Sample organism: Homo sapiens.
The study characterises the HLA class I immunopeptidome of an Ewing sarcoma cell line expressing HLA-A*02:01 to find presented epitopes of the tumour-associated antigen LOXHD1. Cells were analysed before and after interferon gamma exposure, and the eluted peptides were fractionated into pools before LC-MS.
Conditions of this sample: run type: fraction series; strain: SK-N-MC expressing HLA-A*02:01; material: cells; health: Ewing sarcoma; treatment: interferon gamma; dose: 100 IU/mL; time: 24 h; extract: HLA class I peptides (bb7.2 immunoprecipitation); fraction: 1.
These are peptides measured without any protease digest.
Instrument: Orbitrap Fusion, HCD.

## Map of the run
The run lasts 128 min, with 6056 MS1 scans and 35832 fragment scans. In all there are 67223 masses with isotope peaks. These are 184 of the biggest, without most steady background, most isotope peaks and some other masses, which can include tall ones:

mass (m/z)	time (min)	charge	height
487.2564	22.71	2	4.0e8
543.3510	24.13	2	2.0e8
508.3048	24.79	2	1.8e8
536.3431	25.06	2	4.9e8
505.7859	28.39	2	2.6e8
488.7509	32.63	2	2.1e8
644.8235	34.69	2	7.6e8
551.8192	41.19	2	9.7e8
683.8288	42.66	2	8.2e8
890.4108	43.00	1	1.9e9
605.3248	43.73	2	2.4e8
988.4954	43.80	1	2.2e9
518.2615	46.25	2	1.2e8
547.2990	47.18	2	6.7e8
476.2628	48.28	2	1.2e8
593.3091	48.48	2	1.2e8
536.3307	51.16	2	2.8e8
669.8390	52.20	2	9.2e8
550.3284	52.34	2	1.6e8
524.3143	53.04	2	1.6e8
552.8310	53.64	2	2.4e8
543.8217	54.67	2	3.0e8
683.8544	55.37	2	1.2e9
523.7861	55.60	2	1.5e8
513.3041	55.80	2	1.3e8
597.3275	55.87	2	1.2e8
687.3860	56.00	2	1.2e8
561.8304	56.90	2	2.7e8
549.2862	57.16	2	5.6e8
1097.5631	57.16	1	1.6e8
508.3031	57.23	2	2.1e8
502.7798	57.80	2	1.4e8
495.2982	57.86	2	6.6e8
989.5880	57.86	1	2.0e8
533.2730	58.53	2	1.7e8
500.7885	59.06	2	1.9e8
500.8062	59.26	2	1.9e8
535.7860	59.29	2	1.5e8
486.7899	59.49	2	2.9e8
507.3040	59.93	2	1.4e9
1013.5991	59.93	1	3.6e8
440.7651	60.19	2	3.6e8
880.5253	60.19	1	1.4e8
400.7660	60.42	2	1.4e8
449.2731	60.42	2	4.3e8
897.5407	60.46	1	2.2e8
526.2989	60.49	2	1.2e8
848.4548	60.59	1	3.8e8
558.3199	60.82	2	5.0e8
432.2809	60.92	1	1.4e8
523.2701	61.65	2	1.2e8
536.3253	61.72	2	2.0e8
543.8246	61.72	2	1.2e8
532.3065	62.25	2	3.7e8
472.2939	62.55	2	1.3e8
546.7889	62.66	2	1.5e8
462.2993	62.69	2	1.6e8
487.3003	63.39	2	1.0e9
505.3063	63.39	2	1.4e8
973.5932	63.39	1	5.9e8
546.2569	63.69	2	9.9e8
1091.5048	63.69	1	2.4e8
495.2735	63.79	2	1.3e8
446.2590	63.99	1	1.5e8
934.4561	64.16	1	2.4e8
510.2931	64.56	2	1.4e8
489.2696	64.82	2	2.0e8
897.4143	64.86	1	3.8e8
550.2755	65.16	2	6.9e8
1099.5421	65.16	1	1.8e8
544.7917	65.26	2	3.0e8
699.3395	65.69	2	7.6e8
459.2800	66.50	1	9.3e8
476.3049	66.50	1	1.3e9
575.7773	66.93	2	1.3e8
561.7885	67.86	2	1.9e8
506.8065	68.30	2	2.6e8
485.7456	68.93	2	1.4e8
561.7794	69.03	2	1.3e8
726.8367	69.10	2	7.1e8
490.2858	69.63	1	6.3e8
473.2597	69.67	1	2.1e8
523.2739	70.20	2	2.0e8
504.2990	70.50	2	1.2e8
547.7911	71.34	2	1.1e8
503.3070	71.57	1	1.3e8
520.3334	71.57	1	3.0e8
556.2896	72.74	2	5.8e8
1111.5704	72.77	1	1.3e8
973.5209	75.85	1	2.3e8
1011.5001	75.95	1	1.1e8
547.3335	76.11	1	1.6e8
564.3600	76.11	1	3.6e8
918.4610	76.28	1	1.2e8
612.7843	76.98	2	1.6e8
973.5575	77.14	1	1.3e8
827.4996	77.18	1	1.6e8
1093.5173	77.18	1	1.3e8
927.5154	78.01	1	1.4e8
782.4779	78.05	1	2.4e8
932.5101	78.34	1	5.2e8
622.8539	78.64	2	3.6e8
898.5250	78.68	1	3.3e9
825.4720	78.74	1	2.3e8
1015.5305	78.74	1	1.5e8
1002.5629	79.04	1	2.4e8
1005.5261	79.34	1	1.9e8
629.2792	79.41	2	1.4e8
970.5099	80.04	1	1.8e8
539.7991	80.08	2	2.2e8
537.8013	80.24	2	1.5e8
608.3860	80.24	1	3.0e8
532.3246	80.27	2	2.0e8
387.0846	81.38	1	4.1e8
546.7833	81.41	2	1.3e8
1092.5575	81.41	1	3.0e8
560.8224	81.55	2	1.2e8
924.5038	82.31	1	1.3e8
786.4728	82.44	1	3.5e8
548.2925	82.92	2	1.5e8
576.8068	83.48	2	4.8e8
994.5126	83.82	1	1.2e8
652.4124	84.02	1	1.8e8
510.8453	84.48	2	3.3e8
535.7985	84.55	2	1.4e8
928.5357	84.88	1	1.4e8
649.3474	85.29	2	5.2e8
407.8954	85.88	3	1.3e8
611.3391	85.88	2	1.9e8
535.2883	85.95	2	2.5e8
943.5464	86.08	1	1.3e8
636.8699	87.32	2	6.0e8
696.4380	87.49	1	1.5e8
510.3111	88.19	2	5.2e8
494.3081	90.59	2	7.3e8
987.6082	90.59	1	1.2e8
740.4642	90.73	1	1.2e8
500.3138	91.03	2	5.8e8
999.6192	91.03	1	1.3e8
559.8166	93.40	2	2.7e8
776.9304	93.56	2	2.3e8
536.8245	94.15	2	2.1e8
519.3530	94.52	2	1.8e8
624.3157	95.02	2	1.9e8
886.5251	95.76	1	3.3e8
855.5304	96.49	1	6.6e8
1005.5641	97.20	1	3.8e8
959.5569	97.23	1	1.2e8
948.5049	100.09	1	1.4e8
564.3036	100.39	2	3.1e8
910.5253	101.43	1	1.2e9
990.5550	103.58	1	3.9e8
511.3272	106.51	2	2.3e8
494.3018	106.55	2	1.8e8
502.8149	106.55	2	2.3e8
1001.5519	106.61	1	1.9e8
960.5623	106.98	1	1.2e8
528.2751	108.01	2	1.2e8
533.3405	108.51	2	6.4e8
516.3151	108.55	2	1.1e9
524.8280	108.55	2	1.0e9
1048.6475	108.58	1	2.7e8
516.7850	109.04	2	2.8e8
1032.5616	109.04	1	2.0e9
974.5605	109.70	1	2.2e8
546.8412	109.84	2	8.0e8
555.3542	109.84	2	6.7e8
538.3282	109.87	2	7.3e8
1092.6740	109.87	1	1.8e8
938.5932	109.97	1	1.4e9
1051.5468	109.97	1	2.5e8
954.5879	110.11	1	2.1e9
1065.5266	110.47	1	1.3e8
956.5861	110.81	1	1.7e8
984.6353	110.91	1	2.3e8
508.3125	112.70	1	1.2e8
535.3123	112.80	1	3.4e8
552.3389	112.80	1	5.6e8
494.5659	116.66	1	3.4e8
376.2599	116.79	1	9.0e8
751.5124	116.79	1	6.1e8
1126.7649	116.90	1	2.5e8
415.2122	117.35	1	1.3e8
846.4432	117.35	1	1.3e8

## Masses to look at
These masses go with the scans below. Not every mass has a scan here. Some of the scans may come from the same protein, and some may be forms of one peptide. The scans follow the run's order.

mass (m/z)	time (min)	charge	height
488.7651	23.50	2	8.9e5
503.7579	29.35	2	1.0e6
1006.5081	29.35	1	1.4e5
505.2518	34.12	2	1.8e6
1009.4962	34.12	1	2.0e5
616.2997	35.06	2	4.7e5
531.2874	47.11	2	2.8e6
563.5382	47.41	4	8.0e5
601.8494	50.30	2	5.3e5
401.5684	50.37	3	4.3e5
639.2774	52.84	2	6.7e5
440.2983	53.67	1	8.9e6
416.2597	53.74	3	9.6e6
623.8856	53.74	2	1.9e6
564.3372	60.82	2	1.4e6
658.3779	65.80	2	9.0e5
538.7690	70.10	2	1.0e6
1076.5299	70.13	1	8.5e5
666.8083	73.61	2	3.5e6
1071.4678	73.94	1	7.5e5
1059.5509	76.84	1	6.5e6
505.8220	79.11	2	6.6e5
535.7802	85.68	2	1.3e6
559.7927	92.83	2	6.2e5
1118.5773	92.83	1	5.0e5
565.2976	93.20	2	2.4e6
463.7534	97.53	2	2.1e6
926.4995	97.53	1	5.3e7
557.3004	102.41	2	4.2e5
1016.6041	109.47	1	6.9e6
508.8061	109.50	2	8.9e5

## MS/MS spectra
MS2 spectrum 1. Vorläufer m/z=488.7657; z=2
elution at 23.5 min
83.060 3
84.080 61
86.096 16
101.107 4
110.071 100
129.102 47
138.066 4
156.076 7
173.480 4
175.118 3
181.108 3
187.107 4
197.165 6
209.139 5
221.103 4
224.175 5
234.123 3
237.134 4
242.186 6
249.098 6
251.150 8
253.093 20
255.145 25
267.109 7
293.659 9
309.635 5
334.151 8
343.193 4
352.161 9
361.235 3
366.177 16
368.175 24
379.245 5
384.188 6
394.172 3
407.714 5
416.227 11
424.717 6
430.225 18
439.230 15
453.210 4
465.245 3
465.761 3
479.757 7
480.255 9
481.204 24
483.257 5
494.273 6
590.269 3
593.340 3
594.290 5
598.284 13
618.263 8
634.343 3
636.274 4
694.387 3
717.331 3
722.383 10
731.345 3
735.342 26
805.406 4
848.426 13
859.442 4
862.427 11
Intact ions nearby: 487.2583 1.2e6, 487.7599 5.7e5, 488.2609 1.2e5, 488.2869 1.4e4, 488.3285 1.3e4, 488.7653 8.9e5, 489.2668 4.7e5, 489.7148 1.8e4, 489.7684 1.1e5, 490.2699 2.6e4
Rank 1: KLHDVEHV
Posterior probability: 99%
Source protein: Prefoldin subunit 5 (PFDN5, Q99471)
Assigned peaks: immonium K-17 at 84.08, immonium L/I at 86.10, a1 at 101.11, immonium H at 110.07, b2-18 at 224.18, y2-18 at 237.13, b2 at 242.19, internal-EH-18 at 249.10, internal-LH at 251.15, internal-HD at 253.09, y2 at 255.15, internal-EH at 267.11, internal-HDV at 352.16, b3-18 at 361.24, y3-18 at 366.18, y6^2+ at 368.18, b3 at 379.25, y3 at 384.19, y7^2+ at 424.72, b7^2+ at 430.23, y4-18 at 465.25, p-18^2+ at 479.76, p-17^2+ at 480.26, internal-HDVE at 481.20, y4 at 483.26, b4 at 494.27, b5 at 593.34, y5 at 598.28, a6 at 694.39, y6-18 at 717.33, b6 at 722.38, y6 at 735.34, y7 at 848.43, b7 at 859.44

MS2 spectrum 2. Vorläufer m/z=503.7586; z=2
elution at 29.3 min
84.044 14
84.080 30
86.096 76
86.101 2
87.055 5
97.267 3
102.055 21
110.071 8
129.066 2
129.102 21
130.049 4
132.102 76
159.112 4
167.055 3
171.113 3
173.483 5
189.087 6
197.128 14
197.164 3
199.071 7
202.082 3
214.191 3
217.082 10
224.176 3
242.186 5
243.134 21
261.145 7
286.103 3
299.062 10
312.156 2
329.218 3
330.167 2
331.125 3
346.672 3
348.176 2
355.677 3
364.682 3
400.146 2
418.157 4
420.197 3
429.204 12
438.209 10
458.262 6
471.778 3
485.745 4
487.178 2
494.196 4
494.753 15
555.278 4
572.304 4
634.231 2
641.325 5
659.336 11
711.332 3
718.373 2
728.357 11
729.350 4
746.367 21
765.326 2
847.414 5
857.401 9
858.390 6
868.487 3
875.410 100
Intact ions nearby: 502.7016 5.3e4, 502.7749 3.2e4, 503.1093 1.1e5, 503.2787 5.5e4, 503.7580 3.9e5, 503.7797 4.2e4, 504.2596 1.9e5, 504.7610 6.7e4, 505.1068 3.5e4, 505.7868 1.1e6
Rank 1: KLSENSSEI
Posterior probability: 99%
Source protein: Vacuolar protein sorting-associated protein 8 homolog (VPS8, Q8N3P4)
Assigned peaks: immonium E-18 at 84.04, immonium K-17 at 84.08, immonium L/I at 86.10, immonium N at 87.06, immonium E at 102.06, y1 at 132.10, internal-SE-28 at 189.09, internal-SE-18 at 199.07, internal-NS at 202.08, a2 at 214.19, internal-SE at 217.08, b2-18 at 224.18, b2 at 242.19, y2-18 at 243.13, y2 at 261.15, b3 at 329.22, y3-18 at 330.17, internal-SEN at 331.13, y3 at 348.18, b7-18^2+ at 364.68, internal-SENS at 418.16, b8-18^2+ at 429.20, b8^2+ at 438.21, b4 at 458.26, p-18^2+ at 494.75, b5-17 at 555.28, b5 at 572.30, b6-18 at 641.33, b6 at 659.34, a7 at 718.37, b7-18 at 728.36, b7 at 746.37, y7 at 765.33, a8 at 847.41, b8-18 at 857.40, b8-17 at 858.39, b8 at 875.41

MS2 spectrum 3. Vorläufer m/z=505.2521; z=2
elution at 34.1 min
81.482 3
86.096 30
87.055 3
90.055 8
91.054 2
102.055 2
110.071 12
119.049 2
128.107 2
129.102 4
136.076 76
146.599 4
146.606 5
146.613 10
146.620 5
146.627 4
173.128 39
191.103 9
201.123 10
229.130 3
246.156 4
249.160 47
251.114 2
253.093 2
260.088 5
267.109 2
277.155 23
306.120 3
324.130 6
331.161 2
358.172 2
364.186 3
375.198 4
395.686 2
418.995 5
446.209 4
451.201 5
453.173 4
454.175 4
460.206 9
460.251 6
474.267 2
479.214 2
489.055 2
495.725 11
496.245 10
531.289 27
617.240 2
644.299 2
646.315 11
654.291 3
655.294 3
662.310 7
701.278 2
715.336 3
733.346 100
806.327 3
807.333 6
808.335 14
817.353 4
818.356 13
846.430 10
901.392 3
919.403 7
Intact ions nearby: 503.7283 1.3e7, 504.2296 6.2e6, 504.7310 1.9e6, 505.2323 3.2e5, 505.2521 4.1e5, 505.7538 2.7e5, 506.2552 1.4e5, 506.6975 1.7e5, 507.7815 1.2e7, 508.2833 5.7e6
Rank 1: YLSDGVERA
Posterior probability: 99%
Source protein: C-terminal-binding protein 1 (CTBP1, Q13363)
Assigned peaks: immonium L/I at 86.10, y1 at 90.06, immonium E at 102.06, immonium Y at 136.08, internal-LS-28 at 173.13, internal-LS at 201.12, y2-17 at 229.13, y2 at 246.16, a2 at 249.16, internal-SDG at 260.09, b2 at 277.16, y3-17 at 358.17, b3 at 364.19, y3 at 375.20, y4 at 474.27, b4 at 479.21, p-18^2+ at 496.25, y5 at 531.29, y6 at 646.32, y7-18 at 715.34, y7 at 733.35, y8 at 846.43

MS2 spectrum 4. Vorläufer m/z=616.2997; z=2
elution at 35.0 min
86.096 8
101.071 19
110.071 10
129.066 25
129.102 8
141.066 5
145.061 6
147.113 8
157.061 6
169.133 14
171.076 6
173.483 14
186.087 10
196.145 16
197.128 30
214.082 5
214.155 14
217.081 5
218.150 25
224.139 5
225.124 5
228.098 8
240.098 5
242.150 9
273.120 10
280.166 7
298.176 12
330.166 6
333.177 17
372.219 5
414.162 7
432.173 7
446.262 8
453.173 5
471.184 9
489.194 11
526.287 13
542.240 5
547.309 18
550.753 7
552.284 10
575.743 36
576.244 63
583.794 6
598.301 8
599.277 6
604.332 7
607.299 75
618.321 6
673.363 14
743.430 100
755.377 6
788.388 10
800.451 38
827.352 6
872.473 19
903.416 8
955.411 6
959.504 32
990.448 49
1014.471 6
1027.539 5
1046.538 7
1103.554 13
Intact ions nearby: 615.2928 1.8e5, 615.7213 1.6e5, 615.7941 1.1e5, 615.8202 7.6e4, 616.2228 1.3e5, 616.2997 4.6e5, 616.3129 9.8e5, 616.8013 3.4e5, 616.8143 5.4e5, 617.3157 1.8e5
Rank 1: QLSDDERQQL
Posterior probability: 99%
Source protein: RNA polymerase-associated protein LEO1 (LEO1, Q8WVC0)
Assigned peaks: immonium L/I at 86.10, a1 at 101.07, a2 at 214.16, b2-18 at 224.14, b2-17 at 225.12, b2 at 242.15, b9-17^2+ at 542.24, b9^2+ at 550.75, p-18^2+ at 607.30, y5 at 673.36, y6 at 788.39, b7-17 at 827.35, y7 at 903.42, b8-17 at 955.41, y8 at 990.45

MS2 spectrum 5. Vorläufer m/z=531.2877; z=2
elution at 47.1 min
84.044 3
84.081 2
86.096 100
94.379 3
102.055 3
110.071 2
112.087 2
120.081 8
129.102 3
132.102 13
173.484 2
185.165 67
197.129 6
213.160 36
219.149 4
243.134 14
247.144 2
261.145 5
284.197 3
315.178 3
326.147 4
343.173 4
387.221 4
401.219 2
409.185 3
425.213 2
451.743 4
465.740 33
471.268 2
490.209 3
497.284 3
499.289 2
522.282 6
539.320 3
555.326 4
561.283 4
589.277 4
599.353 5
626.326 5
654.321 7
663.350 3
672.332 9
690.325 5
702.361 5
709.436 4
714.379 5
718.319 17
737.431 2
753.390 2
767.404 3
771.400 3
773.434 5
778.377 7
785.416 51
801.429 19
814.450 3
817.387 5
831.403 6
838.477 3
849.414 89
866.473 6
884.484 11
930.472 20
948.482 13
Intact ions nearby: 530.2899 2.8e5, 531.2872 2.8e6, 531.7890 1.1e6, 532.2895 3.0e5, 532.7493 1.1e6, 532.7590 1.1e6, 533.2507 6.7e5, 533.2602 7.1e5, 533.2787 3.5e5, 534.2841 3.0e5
Rank 1: IVADRM(ox)VEI
Posterior probability: 99%
Source protein: Vacuolar protein sorting-associated protein 8 homolog (VPS8, Q8N3P4)
Assigned peaks: immonium E-18 at 84.04, immonium L/I at 86.10, immonium E at 102.06, immonium R-17 at 112.09, y1 at 132.10, a2 at 185.17, b2 at 213.16, y2-18 at 243.13, y2 at 261.15, b3 at 284.20, b6-17^2+ at 343.17, b7^2+ at 401.22, y7^2+ at 425.21, b8^2+ at 465.74, internal-ADRM(ox) at 490.21, p-64^2+ at 499.29, p-18^2+ at 522.28, b5 at 555.33, y5-64 at 599.35, y5 at 663.35, b6 at 702.36, y6-64 at 714.38, b7-64 at 737.43, a7 at 773.43, y6 at 778.38, y7-64 at 785.42, b7 at 801.43, y7-18 at 831.40, y7 at 849.41, b8-64 at 866.47, y8-64 at 884.48, b8 at 930.47, y8 at 948.48

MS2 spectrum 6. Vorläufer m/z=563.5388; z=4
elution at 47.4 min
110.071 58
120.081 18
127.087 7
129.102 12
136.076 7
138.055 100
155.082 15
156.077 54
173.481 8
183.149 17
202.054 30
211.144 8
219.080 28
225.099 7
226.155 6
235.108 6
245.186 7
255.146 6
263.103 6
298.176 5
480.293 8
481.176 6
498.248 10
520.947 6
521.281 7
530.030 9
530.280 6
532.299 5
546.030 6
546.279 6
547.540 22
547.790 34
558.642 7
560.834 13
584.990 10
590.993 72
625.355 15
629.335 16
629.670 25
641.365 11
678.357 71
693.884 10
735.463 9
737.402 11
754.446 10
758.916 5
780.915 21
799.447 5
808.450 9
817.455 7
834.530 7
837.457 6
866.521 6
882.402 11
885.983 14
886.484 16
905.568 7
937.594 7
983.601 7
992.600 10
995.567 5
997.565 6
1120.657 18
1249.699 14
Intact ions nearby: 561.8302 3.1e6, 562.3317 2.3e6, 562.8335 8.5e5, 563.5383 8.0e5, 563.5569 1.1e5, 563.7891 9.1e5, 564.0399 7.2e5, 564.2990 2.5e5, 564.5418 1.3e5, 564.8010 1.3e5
Rank 1: AM(ox)FDPLSSHEGASAVVRPKVH
Posterior probability: 99%
Source protein: GTPase-activating protein and VPS9 domain-containing protein 1 (GAPVD1, Q14C86)
Assigned peaks: immonium H at 110.07, immonium F at 120.08, b2-64 at 155.08, y1 at 156.08, internal-PL-28 at 183.15, internal-PL at 211.14, b2 at 219.08, internal-SH at 225.10, internal-PK at 226.16, internal-FD-28 at 235.11, y2 at 255.15, internal-FD at 263.10, internal-PLS at 298.18, y4 at 480.29, b4 at 481.18, y15^3+ at 520.95, y15^3+ 13C at 521.28, p-64^4+ at 547.54, p-64^4+ 13C at 547.79, y16^3+ at 558.64, y11^2+ at 560.83, y17^3+ at 590.99, y12^2+ at 625.36, y18^3+ at 629.34, y18^3+ 13C at 629.67, y19^3+ at 678.36, y13^2+ at 693.88, y6 at 735.46, y14^2+ at 737.40, y15^2+ at 780.92, y7 at 834.53, y16^2+ at 837.46, y17^2+ at 885.98, y17^2+ 13C at 886.48, y8 at 905.57, y9 at 992.60, y11 at 1120.66, y12 at 1249.70

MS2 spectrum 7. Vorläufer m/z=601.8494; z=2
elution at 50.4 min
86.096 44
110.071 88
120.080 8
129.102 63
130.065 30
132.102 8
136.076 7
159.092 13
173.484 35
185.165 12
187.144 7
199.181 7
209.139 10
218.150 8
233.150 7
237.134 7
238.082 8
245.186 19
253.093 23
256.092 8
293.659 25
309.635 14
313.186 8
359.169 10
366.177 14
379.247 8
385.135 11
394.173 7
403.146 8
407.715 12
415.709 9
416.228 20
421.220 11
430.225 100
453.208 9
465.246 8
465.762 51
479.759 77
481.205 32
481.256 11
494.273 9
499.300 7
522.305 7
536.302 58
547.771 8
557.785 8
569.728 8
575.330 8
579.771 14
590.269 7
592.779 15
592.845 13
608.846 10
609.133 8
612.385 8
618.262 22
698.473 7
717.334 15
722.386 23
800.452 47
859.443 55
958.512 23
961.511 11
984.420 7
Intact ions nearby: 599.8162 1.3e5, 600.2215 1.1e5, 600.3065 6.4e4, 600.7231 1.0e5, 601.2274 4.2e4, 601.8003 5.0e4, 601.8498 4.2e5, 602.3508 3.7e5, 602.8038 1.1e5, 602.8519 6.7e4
Relative to scan 1, this peptide measures about 226.17 Da heavier. The peaks in common include that scan's b3, b4, b6, b7 and b7^2+. Moved by the same mass, divided by the ion's charge: scan 1's y6 to 961.51 (y8 here), y6^2+ to 481.26 (y8^2+ here).
Rank 1: KLHDVEHVLI
Posterior probability: 99%
Source protein: Prefoldin subunit 5 (PFDN5, Q99471)
Assigned peaks: immonium L/I at 86.10, immonium H at 110.07, y1 at 132.10, internal-HV-28 at 209.14, internal-HV at 237.13, y2 at 245.19, internal-HD at 253.09, internal-LHD at 366.18, b3 at 379.25, b7-18^2+ at 421.22, b7^2+ at 430.23, internal-LHDV at 465.25, b8^2+ at 479.76, internal-HDVE at 481.21, y8^2+ at 481.26, b4 at 494.27, b9^2+ at 536.30, b5-18 at 575.33, p-18^2+ at 592.85, b6 at 722.39, b7 at 859.44, b8 at 958.51, y8 at 961.51

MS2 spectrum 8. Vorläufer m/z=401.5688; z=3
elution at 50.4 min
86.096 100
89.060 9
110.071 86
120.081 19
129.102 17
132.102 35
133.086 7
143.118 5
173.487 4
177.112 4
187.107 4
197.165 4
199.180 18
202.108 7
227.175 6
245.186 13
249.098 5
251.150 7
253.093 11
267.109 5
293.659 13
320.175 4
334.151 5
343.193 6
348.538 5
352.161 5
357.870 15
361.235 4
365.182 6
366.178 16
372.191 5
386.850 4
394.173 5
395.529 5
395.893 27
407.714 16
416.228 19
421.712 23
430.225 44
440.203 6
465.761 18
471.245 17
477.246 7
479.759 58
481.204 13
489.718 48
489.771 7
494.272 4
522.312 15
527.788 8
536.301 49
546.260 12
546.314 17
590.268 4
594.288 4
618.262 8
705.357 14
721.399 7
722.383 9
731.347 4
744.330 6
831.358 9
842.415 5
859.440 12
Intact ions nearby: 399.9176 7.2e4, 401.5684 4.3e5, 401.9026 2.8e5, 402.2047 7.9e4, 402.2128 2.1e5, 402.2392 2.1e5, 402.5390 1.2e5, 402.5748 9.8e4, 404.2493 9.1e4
Same neutral mass as scan 7, at another charge and at about the same time. Recurring here: scan 7's b4, b6, b7, b7^2+, b8^2+, b9^2+, y1 and y2.
Rank 1: KLHDVEHVLI
Posterior probability: 99%
Source protein: Prefoldin subunit 5 (PFDN5, Q99471)
Assigned peaks: immonium L/I at 86.10, immonium H at 110.07, y1 at 132.10, y2-18 at 227.18, y2 at 245.19, internal-EH-18 at 249.10, internal-LH at 251.15, internal-HD at 253.09, internal-EH at 267.11, internal-HDV at 352.16, b3-18 at 361.24, internal-LHD at 366.18, p-17^3+ at 395.89, b7-17^2+ at 421.71, b7^2+ at 430.23, b8-17^2+ at 471.25, b4-17 at 477.25, b8^2+ at 479.76, internal-HDVE at 481.20, b4 at 494.27, b9-17^2+ at 527.79, b9^2+ at 536.30, b6-17 at 705.36, b6 at 722.38, b7-17 at 842.42, b7 at 859.44

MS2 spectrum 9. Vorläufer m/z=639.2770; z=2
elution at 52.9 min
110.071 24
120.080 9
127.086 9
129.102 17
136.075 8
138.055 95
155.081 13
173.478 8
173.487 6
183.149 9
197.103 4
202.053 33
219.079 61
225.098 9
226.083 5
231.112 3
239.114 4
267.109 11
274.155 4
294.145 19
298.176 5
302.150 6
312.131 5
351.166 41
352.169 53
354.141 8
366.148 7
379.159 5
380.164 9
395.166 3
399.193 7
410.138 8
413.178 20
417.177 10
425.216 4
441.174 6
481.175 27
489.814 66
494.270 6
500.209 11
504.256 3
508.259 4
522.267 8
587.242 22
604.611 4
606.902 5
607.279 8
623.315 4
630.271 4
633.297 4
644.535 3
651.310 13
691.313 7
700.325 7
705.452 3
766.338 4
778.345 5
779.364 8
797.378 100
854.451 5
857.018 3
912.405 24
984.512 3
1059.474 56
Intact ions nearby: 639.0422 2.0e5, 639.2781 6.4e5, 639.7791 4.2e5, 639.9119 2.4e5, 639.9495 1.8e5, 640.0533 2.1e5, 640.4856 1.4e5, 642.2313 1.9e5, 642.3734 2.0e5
Compared with scan 6, the neutral mass is about 973.59 Da lighter. Recurring here: that scan's b2 and b4. Shifted by that mass, divided by the ion's charge: that scan's y17^2+ to 399.19 (y8^2+ here).
Rank 1: AM(ox)FDPLSSHEGA
Posterior probability: 99%
Source protein: GTPase-activating protein and VPS9 domain-containing protein 1 (GAPVD1, Q14C86)
Assigned peaks: immonium H at 110.07, immonium F at 120.08, b2-64 at 155.08, internal-SH-28 at 197.10, b2 at 219.08, internal-SH at 225.10, internal-HE-28 at 239.11, internal-HE at 267.11, internal-PLS at 298.18, b3-64 at 302.15, internal-SSH at 312.13, internal-SHE at 354.14, b3 at 366.15, y4-18 at 395.17, y8^2+ at 399.19, internal-M(ox)FD at 410.14, y4 at 413.18, b4-64 at 417.18, internal-LSSH at 425.22, internal-SSHE at 441.17, b4 at 481.18, y5 at 500.21, internal-PLSSH at 522.27, y6 at 587.24, p-64^2+ at 607.28, p-18^2+ at 630.27, internal-PLSSHE at 651.31, b6 at 691.31, y7 at 700.33, b7 at 778.35, y8-18 at 779.36, y8 at 797.38, y9 at 912.41, y10 at 1059.47

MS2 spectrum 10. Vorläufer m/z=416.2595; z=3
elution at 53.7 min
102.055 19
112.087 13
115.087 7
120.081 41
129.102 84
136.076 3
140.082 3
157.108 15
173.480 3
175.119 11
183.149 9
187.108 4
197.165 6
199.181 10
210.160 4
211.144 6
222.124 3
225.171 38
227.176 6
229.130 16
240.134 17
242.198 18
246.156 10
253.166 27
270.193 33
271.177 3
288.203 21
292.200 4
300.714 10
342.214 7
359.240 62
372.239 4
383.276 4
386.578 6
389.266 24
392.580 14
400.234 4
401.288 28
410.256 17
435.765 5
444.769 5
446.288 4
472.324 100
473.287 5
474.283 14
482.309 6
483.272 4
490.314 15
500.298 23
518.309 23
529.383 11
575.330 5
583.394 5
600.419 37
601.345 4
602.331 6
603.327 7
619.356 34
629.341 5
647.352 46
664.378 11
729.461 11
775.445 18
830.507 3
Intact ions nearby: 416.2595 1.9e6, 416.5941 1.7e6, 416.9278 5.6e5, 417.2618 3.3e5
Rank 1: RLFTEKILRA
Posterior probability: 99%
Source protein: Little elongation complex subunit 2 (ICE2, Q659A1)
Assigned peaks: immonium E at 102.06, immonium R-17 at 112.09, immonium F at 120.08, internal-IL-28 at 199.18, internal-IL at 227.18, y2-17 at 229.13, a2 at 242.20, y2 at 246.16, b2-17 at 253.17, b2 at 270.19, y5-17^2+ at 292.20, y5^2+ at 300.71, y3-17 at 342.21, y3 at 359.24, internal-ILR at 383.28, a3 at 389.27, b3-17 at 400.23, p-18^3+ at 410.26, b7-18^2+ at 435.77, b7^2+ at 444.77, y4 at 472.32, a4 at 490.31, b4-18 at 500.30, b4 at 518.31, y5-17 at 583.39, y5 at 600.42, a5 at 619.36, b5-18 at 629.34, b5 at 647.35, y6 at 729.46, b6 at 775.45, y7 at 830.51

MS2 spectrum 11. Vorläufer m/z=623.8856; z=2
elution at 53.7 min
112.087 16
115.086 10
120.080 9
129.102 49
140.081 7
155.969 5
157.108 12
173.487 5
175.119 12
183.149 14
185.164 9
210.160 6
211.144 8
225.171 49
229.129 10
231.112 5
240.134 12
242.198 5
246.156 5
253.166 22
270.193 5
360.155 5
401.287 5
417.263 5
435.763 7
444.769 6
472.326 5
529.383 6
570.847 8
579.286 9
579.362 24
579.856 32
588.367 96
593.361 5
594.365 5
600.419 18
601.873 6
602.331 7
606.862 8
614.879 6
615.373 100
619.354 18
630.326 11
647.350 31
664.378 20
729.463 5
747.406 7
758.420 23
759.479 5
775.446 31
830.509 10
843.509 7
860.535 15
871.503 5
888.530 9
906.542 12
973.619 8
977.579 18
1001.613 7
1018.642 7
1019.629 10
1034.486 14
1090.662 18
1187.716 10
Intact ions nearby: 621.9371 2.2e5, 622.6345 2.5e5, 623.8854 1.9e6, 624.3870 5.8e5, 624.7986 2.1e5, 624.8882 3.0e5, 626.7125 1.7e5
The same neutral mass as scan 10, at another charge and at about the same time. The peaks in common include that scan's b5, b6, b7^2+, y2, y4, y5, y6 and y7.
Rank 1: RLFTEKILRA
Posterior probability: 99%
Source protein: Little elongation complex subunit 2 (ICE2, Q659A1)
Assigned peaks: immonium R-17 at 112.09, immonium F at 120.08, y2-17 at 229.13, a2 at 242.20, y2 at 246.16, b2-17 at 253.17, b2 at 270.19, b3 at 417.26, b7-18^2+ at 435.76, b7^2+ at 444.77, y4 at 472.33, b9-17^2+ at 570.85, b9^2+ at 579.36, y5 at 600.42, p-18^2+ at 614.88, p-17^2+ at 615.37, a5 at 619.35, b5-17 at 630.33, b5 at 647.35, y6 at 729.46, b6-17 at 758.42, b6 at 775.45, y7 at 830.51, a7 at 860.54, b7-17 at 871.50, b7 at 888.53, a8 at 973.62, y8 at 977.58, b8 at 1001.61, y9 at 1090.66

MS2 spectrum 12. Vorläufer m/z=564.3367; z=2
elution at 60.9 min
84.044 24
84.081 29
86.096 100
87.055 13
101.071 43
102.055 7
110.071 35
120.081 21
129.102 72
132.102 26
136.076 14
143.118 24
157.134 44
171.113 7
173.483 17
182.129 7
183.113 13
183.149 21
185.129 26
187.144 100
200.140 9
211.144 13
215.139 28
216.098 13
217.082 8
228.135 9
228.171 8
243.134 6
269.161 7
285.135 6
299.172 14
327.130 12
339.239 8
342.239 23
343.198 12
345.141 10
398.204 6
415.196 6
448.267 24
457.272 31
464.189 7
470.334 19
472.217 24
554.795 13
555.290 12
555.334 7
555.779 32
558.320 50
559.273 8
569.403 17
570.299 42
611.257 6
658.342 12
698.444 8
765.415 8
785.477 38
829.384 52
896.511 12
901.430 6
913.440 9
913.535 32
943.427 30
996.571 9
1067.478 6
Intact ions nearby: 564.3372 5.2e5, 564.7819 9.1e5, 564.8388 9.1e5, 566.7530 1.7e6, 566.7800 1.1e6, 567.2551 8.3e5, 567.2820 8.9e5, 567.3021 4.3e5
Rank 1: TLQSEVKPIL
Posterior probability: 99%
Source protein: Serine/threonine-protein phosphatase 2A 65 kDa regulatory subunit A alpha isoform (PPP2R1A, P30153)
Assigned peaks: immonium E-18 at 84.04, immonium K-17 at 84.08, immonium L/I at 86.10, immonium Q at 101.07, immonium E at 102.06, y1 at 132.10, a2 at 187.14, b2 at 215.14, internal-QSE-18 at 327.13, internal-KPI at 339.24, y3 at 342.24, b3 at 343.20, internal-QSE at 345.14, y8-18^2+ at 448.27, y8^2+ at 457.27, y4 at 470.33, p-18^2+ at 555.33, b5 at 559.27, y5 at 569.40, b6 at 658.34, y6 at 698.44, y7 at 785.48, y8-17 at 896.51, y8 at 913.54, b9 at 996.57

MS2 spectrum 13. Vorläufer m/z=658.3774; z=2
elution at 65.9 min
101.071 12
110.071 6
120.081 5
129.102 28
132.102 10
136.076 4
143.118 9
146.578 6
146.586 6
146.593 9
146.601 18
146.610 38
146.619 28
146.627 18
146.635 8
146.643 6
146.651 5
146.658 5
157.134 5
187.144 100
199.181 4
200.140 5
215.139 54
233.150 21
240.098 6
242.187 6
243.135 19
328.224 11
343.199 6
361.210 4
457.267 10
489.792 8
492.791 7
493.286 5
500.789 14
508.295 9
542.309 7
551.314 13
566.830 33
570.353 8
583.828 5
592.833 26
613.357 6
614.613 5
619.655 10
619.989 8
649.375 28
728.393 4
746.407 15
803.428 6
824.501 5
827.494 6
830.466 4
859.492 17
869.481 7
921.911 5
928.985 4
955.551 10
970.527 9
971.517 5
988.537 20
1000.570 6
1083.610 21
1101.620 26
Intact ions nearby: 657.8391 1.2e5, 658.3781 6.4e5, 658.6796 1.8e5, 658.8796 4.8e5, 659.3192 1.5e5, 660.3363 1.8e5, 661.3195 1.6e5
Rank 1: TLLELKEQQTL
Posterior probability: 99%
Source protein: THAP domain-containing protein 5 (THAP5, Q7Z6K1)
Assigned peaks: immonium Q at 101.07, y1 at 132.10, a2 at 187.14, b2 at 215.14, y2 at 233.15, internal-LK at 242.19, internal-LE at 243.14, b3 at 328.22, y3-18 at 343.20, y3 at 361.21, b4 at 457.27, b9^2+ at 542.31, y9^2+ at 551.31, b5 at 570.35, b10-18^2+ at 583.83, b10^2+ at 592.83, p-18^2+ at 649.38, y6-18 at 728.39, y6 at 746.41, b7 at 827.49, y7 at 859.49, b8 at 955.55, y8-18 at 970.53, y8-17 at 971.52, y8 at 988.54, b9 at 1083.61, y9 at 1101.62

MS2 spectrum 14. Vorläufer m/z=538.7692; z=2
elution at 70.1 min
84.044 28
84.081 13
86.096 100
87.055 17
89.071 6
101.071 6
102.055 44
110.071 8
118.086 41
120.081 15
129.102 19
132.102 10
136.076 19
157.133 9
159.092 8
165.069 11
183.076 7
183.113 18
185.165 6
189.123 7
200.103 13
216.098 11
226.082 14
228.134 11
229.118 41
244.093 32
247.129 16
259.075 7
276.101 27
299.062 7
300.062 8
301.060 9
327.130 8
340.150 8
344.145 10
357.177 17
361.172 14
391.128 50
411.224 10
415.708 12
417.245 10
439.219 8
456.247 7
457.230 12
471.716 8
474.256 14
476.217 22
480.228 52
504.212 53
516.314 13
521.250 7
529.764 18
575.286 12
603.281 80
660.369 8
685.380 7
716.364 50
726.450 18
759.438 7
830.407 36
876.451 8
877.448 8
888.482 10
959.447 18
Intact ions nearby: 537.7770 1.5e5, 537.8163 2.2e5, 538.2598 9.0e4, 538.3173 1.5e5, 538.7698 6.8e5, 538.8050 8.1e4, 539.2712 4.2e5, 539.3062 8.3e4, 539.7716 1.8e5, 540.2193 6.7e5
Rank 1: M(ox)QDIVLNEV
Posterior probability: 99%
Source protein: DNA polymerase beta (POLB, P06746)
Assigned peaks: immonium E-18 at 84.04, immonium L/I at 86.10, immonium N at 87.06, immonium Q at 101.07, immonium E at 102.06, y1 at 118.09, internal-QD-28 at 216.10, internal-LN at 228.13, y2-18 at 229.12, internal-QD at 244.09, y2 at 247.13, b2-17 at 259.08, b2 at 276.10, b3-64 at 327.13, y3-17 at 344.15, internal-QDI at 357.18, y3 at 361.17, b3 at 391.13, y4-18 at 456.25, y4-17 at 457.23, y4 at 474.26, a4 at 476.22, b4 at 504.21, p-18^2+ at 529.76, a5 at 575.29, b5 at 603.28, b6 at 716.36, b7 at 830.41, b8 at 959.45

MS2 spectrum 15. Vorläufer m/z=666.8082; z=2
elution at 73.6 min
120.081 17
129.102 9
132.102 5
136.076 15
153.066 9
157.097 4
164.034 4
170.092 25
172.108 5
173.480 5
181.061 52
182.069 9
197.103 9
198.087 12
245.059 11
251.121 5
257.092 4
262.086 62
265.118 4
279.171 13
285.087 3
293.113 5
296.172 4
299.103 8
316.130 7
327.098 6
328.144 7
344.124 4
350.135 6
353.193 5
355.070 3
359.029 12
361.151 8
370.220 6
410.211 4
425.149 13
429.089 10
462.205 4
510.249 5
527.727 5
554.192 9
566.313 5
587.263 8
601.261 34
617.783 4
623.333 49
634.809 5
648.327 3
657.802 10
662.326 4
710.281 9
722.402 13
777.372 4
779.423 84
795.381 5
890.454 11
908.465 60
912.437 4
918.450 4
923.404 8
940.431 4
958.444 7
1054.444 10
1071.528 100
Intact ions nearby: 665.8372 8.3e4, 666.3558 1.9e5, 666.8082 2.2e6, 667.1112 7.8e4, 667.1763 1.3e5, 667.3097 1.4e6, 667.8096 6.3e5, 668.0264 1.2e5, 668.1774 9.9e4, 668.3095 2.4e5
Rank 1: NM(ox)YEGVGRMFI
Posterior probability: 99%
Source protein: Prefoldin subunit 1 (PFDN1, O60925)
Assigned peaks: immonium F at 120.08, internal-GV-28 at 129.10, y1 at 132.10, immonium Y at 136.08, internal-GV at 157.10, b2-64 at 198.09, b2-17 at 245.06, b2 at 262.09, internal-YE-28 at 265.12, y2 at 279.17, internal-YE at 293.11, internal-YEG at 350.14, y6-17^2+ at 353.19, b3-64 at 361.15, internal-GVGR at 370.22, y3 at 410.21, b3 at 425.15, b8^2+ at 462.21, b9^2+ at 527.73, b4 at 554.19, y4 at 566.31, b10^2+ at 601.26, y5 at 623.33, p-64^2+ at 634.81, p-18^2+ at 657.80, b6 at 710.28, y6 at 722.40, y7 at 779.42, y8-18 at 890.45, y8 at 908.47, b8 at 923.40, b9 at 1054.44, y9 at 1071.53

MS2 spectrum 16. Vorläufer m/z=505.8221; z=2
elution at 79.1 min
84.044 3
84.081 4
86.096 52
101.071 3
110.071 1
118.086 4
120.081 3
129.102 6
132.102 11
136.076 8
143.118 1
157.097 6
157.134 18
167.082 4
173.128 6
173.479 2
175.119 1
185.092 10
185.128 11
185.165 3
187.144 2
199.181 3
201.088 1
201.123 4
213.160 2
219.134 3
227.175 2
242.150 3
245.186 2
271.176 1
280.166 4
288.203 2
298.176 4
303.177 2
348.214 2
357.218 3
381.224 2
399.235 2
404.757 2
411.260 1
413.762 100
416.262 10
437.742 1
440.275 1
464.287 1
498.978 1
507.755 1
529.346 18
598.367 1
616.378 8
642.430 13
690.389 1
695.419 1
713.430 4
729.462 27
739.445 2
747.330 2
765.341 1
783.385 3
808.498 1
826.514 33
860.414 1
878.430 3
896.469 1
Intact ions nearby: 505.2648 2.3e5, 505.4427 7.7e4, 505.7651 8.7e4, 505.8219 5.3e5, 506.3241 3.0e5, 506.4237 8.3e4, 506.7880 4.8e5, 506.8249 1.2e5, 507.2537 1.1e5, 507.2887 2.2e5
Rank 1: ALPSILQRI
Posterior probability: 99%
Source protein: Vacuolar protein sorting-associated protein 8 homolog (VPS8, Q8N3P4)
Assigned peaks: immonium Q-17 at 84.04, immonium L/I at 86.10, immonium Q at 101.07, y1 at 132.10, internal-PS-28 at 157.10, a2 at 157.13, internal-PS-18 at 167.08, internal-SI-28 at 173.13, internal-PS at 185.09, b2 at 185.13, internal-IL-28 at 199.18, internal-SI at 201.12, internal-IL at 227.18, internal-LQ at 242.15, y2-17 at 271.18, internal-LPS-18 at 280.17, y2 at 288.20, internal-LPS at 298.18, y3-17 at 399.24, y7-18^2+ at 404.76, internal-LPSI at 411.26, y7^2+ at 413.76, y3 at 416.26, b8^2+ at 440.28, b5-18 at 464.29, y4 at 529.35, y5 at 642.43, internal-PSILQR at 695.42, y6 at 729.46, y7-18 at 808.50, y7 at 826.51

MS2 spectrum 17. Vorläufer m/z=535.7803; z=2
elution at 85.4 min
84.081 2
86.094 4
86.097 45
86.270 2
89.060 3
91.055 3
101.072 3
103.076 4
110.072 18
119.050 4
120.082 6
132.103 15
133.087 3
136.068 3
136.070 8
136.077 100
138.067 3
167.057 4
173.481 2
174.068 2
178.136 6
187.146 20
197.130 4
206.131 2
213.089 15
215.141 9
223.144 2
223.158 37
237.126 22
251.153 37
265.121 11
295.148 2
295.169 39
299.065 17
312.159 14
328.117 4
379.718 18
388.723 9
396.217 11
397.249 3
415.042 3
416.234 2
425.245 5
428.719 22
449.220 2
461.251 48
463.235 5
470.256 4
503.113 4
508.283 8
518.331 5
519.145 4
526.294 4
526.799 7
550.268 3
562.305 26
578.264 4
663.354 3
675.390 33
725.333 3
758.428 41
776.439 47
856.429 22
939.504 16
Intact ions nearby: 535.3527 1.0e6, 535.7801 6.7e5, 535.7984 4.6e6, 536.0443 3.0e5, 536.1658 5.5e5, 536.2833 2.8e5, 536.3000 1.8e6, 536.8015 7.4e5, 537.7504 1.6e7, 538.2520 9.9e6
Rank 1: TLPDDLHFL
Posterior probability: 60%
Source protein: 5'-3' DNA helicase ZGRF1 (ZGRF1, Q86YA3), if the peptide is right
Assigned peaks: immonium L/I at 86.10, immonium H at 110.07, immonium F at 120.08, y1 at 132.10, a2 at 187.15, b2-18 at 197.13, b2 at 215.14, y3 at 416.23, y7^2+ at 428.72, y7 at 856.43
Probable second peptide in the scan: HIPDVITYL (2+), giving b2 at 251.15, y2 at 295.17, y3 at 396.22, b4 at 463.24, b5 at 562.31, b6 at 675.39, b7 at 776.44, b8 at 939.50

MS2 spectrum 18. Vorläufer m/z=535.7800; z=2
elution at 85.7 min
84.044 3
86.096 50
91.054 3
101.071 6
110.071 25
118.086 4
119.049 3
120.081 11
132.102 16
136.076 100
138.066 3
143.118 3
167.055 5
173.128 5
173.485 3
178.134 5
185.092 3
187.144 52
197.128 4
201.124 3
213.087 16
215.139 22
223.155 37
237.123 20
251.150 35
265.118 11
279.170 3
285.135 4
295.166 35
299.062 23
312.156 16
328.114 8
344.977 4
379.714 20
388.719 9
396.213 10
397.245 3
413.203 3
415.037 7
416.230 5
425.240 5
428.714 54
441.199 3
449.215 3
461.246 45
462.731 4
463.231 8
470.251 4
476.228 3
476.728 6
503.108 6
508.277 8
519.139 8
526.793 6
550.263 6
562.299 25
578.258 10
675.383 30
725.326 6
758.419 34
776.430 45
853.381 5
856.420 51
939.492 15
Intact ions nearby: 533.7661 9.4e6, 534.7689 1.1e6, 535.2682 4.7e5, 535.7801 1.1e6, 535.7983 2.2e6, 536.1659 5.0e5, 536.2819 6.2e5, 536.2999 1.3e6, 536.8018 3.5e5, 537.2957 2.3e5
Rank 1: TLPDDLHFL
Posterior probability: 95%
Source protein: 5'-3' DNA helicase ZGRF1 (ZGRF1, Q86YA3)
Assigned peaks: immonium L/I at 86.10, immonium H at 110.07, immonium F at 120.08, y1 at 132.10, a2 at 187.14, b2-18 at 197.13, b2 at 215.14, y2 at 279.17, internal-PDD at 328.11, y3 at 416.23, y7^2+ at 428.71, internal-LPDD at 441.20, internal-PDDLH at 578.26, internal-PDDLHF at 725.33, y7 at 856.42
Probable second peptide in the scan: HIPDVITYL (2+), giving b2 at 251.15, y2 at 295.17, y3 at 396.21, b4 at 463.23, b5 at 562.30, b6 at 675.38, b7 at 776.43, b8 at 939.49

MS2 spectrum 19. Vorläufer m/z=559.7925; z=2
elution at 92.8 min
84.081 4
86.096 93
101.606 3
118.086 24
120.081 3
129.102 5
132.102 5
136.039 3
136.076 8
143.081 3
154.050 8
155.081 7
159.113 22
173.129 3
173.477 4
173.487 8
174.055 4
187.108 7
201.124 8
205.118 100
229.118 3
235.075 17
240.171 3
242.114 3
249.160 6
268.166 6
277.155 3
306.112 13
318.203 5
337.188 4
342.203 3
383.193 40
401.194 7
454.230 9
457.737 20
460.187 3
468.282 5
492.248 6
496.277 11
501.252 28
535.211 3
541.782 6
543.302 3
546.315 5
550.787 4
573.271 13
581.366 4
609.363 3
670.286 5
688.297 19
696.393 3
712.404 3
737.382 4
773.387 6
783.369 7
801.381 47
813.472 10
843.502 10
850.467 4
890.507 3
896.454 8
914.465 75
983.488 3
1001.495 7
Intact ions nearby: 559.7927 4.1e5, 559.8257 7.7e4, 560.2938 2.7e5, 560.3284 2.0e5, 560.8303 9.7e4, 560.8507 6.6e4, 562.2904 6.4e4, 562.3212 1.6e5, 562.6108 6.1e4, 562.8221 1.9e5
Rank 1: SM(ox)APGLDLISV
Posterior probability: 99%
Source protein: Tapasin-related protein (TAPBPL, Q9BX59)
Assigned peaks: immonium L/I at 86.10, y1 at 118.09, internal-PG at 155.08, internal-IS-28 at 173.13, y2-18 at 187.11, internal-IS at 201.12, y2 at 205.12, internal-LD at 229.12, b2 at 235.08, b3-64 at 242.11, internal-PGL at 268.17, b3 at 306.11, y3 at 318.20, internal-LDL at 342.20, internal-PGLD at 383.19, b5 at 460.19, internal-PGLDL at 496.28, y5 at 546.32, p-18^2+ at 550.79, b6 at 573.27, internal-PGLDLI at 609.36, b7-18 at 670.29, b7 at 688.30, b8-64 at 737.38, a8 at 773.39, b8-18 at 783.37, b8 at 801.38, y8 at 813.47, b9-64 at 850.47, b9-18 at 896.45, b9 at 914.47, b10-18 at 983.49, b10 at 1001.50

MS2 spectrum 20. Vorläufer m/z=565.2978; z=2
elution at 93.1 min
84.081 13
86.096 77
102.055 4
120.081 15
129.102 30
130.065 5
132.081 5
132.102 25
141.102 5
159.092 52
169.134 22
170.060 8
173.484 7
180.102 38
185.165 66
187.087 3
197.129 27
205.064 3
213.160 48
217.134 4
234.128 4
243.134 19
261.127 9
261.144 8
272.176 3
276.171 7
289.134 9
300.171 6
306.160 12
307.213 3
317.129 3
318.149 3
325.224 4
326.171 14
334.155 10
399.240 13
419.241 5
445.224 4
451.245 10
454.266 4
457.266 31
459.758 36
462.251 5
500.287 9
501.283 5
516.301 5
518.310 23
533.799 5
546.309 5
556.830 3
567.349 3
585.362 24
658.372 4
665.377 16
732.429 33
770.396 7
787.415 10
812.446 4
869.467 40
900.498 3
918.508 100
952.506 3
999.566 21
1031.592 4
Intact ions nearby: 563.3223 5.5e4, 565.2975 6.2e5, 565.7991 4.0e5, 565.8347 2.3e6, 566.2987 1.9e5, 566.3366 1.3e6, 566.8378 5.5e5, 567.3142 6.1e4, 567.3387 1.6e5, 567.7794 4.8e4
Rank 1: LM(ox)GFFPFRV
Posterior probability: 99%
Source protein: Little elongation complex subunit 2 (ICE2, Q659A1)
Assigned peaks: immonium L/I at 86.10, immonium F at 120.08, b2-64 at 197.13, b2 at 261.13, b3 at 318.15, y4-17 at 501.28, y4 at 518.31, y5 at 665.38, y6 at 812.45, y7 at 869.47, y8-64 at 952.51
Probable second peptide in the scan: VLWFKPVEL (2+), giving y1 at 132.10, b2 at 213.16, y2 at 261.14, b3 at 399.24, y4 at 457.27, b4 at 546.31, y5 at 585.36, y6 at 732.43, y7 at 918.51, b8 at 999.57, y8 at 1031.59

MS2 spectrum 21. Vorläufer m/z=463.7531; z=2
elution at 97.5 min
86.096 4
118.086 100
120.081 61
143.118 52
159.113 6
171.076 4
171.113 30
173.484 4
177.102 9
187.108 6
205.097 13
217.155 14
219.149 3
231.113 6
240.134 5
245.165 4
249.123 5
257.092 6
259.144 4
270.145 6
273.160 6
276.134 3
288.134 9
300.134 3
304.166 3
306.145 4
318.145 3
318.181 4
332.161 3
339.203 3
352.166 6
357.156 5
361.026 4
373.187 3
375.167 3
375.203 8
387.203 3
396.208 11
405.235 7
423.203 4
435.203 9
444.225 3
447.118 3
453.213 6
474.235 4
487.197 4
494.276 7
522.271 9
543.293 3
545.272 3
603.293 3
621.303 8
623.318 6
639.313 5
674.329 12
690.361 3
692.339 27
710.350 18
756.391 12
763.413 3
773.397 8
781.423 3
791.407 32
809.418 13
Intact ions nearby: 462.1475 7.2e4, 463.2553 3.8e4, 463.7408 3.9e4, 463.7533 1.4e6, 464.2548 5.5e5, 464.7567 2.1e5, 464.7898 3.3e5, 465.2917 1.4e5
Rank 1: AVFGFTSVV
Posterior probability: 99%
Source protein: Transmembrane 6 superfamily member 1 (TM6SF1, Q9BZW5)
Assigned peaks: y1 at 118.09, immonium F at 120.08, a2 at 143.12, internal-SV-28 at 159.11, b2 at 171.11, internal-FG-28 at 177.10, internal-SV at 187.11, internal-FG at 205.10, y2 at 217.16, internal-FT-18 at 231.11, internal-FT at 249.12, internal-GFT-18 at 288.13, internal-VFG at 304.17, internal-GFT at 306.15, b3 at 318.18, internal-FGF at 352.17, b4 at 375.20, y4 at 405.24, internal-FGFT at 453.21, a5 at 494.28, b5 at 522.27, b6 at 623.32, b7-18 at 692.34, b7 at 710.35, y7 at 756.39, a8 at 781.42, b8-18 at 791.41, b8 at 809.42

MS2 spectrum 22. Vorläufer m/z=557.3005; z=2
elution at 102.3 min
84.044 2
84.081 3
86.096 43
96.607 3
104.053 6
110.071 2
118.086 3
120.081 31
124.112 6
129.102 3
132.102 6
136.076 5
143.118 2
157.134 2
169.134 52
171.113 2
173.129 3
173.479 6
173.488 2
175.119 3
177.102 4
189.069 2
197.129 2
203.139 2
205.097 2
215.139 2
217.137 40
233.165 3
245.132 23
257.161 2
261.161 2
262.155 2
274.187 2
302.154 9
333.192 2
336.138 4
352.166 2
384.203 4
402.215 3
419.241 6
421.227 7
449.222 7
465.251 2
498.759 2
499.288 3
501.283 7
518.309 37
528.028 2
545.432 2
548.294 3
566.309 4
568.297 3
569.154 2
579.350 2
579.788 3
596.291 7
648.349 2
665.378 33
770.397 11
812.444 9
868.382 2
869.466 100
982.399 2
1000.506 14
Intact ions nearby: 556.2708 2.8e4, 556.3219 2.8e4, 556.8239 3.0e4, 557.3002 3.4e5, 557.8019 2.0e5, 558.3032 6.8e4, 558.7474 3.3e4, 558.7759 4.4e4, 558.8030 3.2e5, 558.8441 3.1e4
Compared with scan 20, the neutral mass is about 15.99 Da lighter. Recurring here: that scan's y4, y5, y6 and y7. Moved by the same mass: scan 20's b2 to 245.13, b3 to 302.15.
Rank 1: LMGFFPFRV
Posterior probability: 99%
Source protein: Little elongation complex subunit 2 (ICE2, Q659A1)
Assigned peaks: immonium L/I at 86.10, immonium M at 104.05, y1 at 118.09, immonium F at 120.08, internal-GF-28 at 177.10, internal-MG at 189.07, internal-GF at 205.10, a2 at 217.14, b2 at 245.13, y2-17 at 257.16, y2 at 274.19, b3 at 302.15, y5^2+ at 333.19, internal-MGF at 336.14, internal-GFF at 352.17, a4 at 421.23, b4 at 449.22, b8^2+ at 498.76, y4-17 at 501.28, y4 at 518.31, p-18^2+ at 548.29, a5 at 568.30, b5 at 596.29, y5-17 at 648.35, y5 at 665.38, y6 at 812.44, y7 at 869.47, y8 at 1000.51

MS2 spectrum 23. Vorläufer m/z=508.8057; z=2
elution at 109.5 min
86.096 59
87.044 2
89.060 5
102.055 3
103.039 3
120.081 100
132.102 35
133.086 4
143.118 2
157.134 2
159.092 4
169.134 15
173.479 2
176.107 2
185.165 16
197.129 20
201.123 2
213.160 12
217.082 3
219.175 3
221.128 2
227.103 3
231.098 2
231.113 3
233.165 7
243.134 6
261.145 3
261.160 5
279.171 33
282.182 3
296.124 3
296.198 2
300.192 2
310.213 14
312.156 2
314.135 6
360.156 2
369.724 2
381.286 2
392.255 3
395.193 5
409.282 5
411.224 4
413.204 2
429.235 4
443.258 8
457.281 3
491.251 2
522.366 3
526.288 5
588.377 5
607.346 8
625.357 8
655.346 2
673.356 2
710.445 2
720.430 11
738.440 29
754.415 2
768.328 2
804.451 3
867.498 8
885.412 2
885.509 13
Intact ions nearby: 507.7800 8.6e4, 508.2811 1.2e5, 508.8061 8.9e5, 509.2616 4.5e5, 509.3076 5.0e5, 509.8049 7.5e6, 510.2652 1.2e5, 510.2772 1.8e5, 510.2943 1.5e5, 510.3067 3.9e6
Rank 1: VLSEPVLFL
Posterior probability: 99%
Source protein: Oxaloacetate tautomerase FAHD1, mitochondrial (FAHD1, Q6P587)
Assigned peaks: immonium L/I at 86.10, immonium E at 102.06, immonium F at 120.08, y1 at 132.10, internal-PV-28 at 169.13, a2 at 185.17, internal-PV at 197.13, internal-LS at 201.12, b2 at 213.16, internal-SE at 217.08, internal-EP at 227.10, y2-18 at 261.16, y2 at 279.17, b3-18 at 282.18, internal-SEP-18 at 296.12, b3 at 300.19, internal-PVL at 310.21, internal-SEP at 314.14, y3 at 392.26, b4-18 at 411.22, internal-SEPV at 413.20, b4 at 429.24, internal-PVLF at 457.28, b5 at 526.29, y5 at 588.38, b6-18 at 607.35, b6 at 625.36, a7 at 710.45, b7-18 at 720.43, b7 at 738.44, y7 at 804.45, b8-18 at 867.50, b8 at 885.51

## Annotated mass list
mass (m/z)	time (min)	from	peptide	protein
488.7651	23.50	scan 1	KLHDVEHV	PFDN5
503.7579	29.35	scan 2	KLSENSSEI	VPS8
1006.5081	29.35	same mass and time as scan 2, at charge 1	KLSENSSEI	VPS8
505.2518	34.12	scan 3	YLSDGVERA	CTBP1
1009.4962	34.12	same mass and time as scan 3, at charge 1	YLSDGVERA	CTBP1
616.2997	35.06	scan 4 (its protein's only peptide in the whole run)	QLSDDERQQL	LEO1 (rests on one peptide)
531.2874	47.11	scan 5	IVADRM(ox)VEI	VPS8
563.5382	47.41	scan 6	AM(ox)FDPLSSHEGASAVVRPKVH	GAPVD1
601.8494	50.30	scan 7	KLHDVEHVLI	PFDN5
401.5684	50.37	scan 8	KLHDVEHVLI	PFDN5
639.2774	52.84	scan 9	AM(ox)FDPLSSHEGA	GAPVD1
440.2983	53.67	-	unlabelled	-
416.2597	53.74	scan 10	RLFTEKILRA	ICE2
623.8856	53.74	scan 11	RLFTEKILRA	ICE2
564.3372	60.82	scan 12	TLQSEVKPIL	PPP2R1A
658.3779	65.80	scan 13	TLLELKEQQTL	THAP5
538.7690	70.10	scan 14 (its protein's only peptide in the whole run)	M(ox)QDIVLNEV	POLB (rests on one peptide)
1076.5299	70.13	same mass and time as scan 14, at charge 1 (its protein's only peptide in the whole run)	M(ox)QDIVLNEV	POLB (rests on one peptide)
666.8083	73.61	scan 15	NM(ox)YEGVGRMFI	PFDN1
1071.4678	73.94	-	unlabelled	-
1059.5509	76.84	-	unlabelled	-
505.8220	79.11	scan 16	ALPSILQRI	VPS8
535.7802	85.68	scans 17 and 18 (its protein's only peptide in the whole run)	TLPDDLHFL	ZGRF1 (rests on one peptide)
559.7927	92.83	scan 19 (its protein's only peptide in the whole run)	SM(ox)APGLDLISV	TAPBPL (rests on one peptide)
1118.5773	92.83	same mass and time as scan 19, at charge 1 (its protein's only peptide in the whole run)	SM(ox)APGLDLISV	TAPBPL (rests on one peptide)
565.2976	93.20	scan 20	LM(ox)GFFPFRV	ICE2
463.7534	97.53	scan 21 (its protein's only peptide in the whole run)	AVFGFTSVV	TM6SF1 (rests on one peptide)
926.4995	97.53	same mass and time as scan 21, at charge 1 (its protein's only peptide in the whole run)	AVFGFTSVV	TM6SF1 (rests on one peptide)
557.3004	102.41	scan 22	LMGFFPFRV	ICE2
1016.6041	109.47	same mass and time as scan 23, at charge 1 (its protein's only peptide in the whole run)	VLSEPVLFL	FAHD1 (rests on one peptide)
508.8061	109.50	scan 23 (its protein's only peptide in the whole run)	VLSEPVLFL	FAHD1 (rests on one peptide)

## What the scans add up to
- Scans 1, 7 and 8: 2 peptides of Prefoldin subunit 5 (PFDN5, Q99471). These scans cover residues 75-84 of its 154 residues.
- Scans 2, 5 and 16: 3 peptides of Vacuolar protein sorting-associated protein 8 homolog (VPS8, Q8N3P4). These scans cover residues 544-552, 1185-1193 and 1317-1325 of its 1428 residues.
- Scans 6 and 9: 2 peptides of GTPase-activating protein and VPS9 domain-containing protein 1 (GAPVD1, Q14C86). These scans cover residues 826-846 of its 1478 residues.
- Scans 10, 11, 20 and 22: 2 peptides of Little elongation complex subunit 2 (ICE2, Q659A1). These scans cover residues 172-181 and 201-209 of its 982 residues.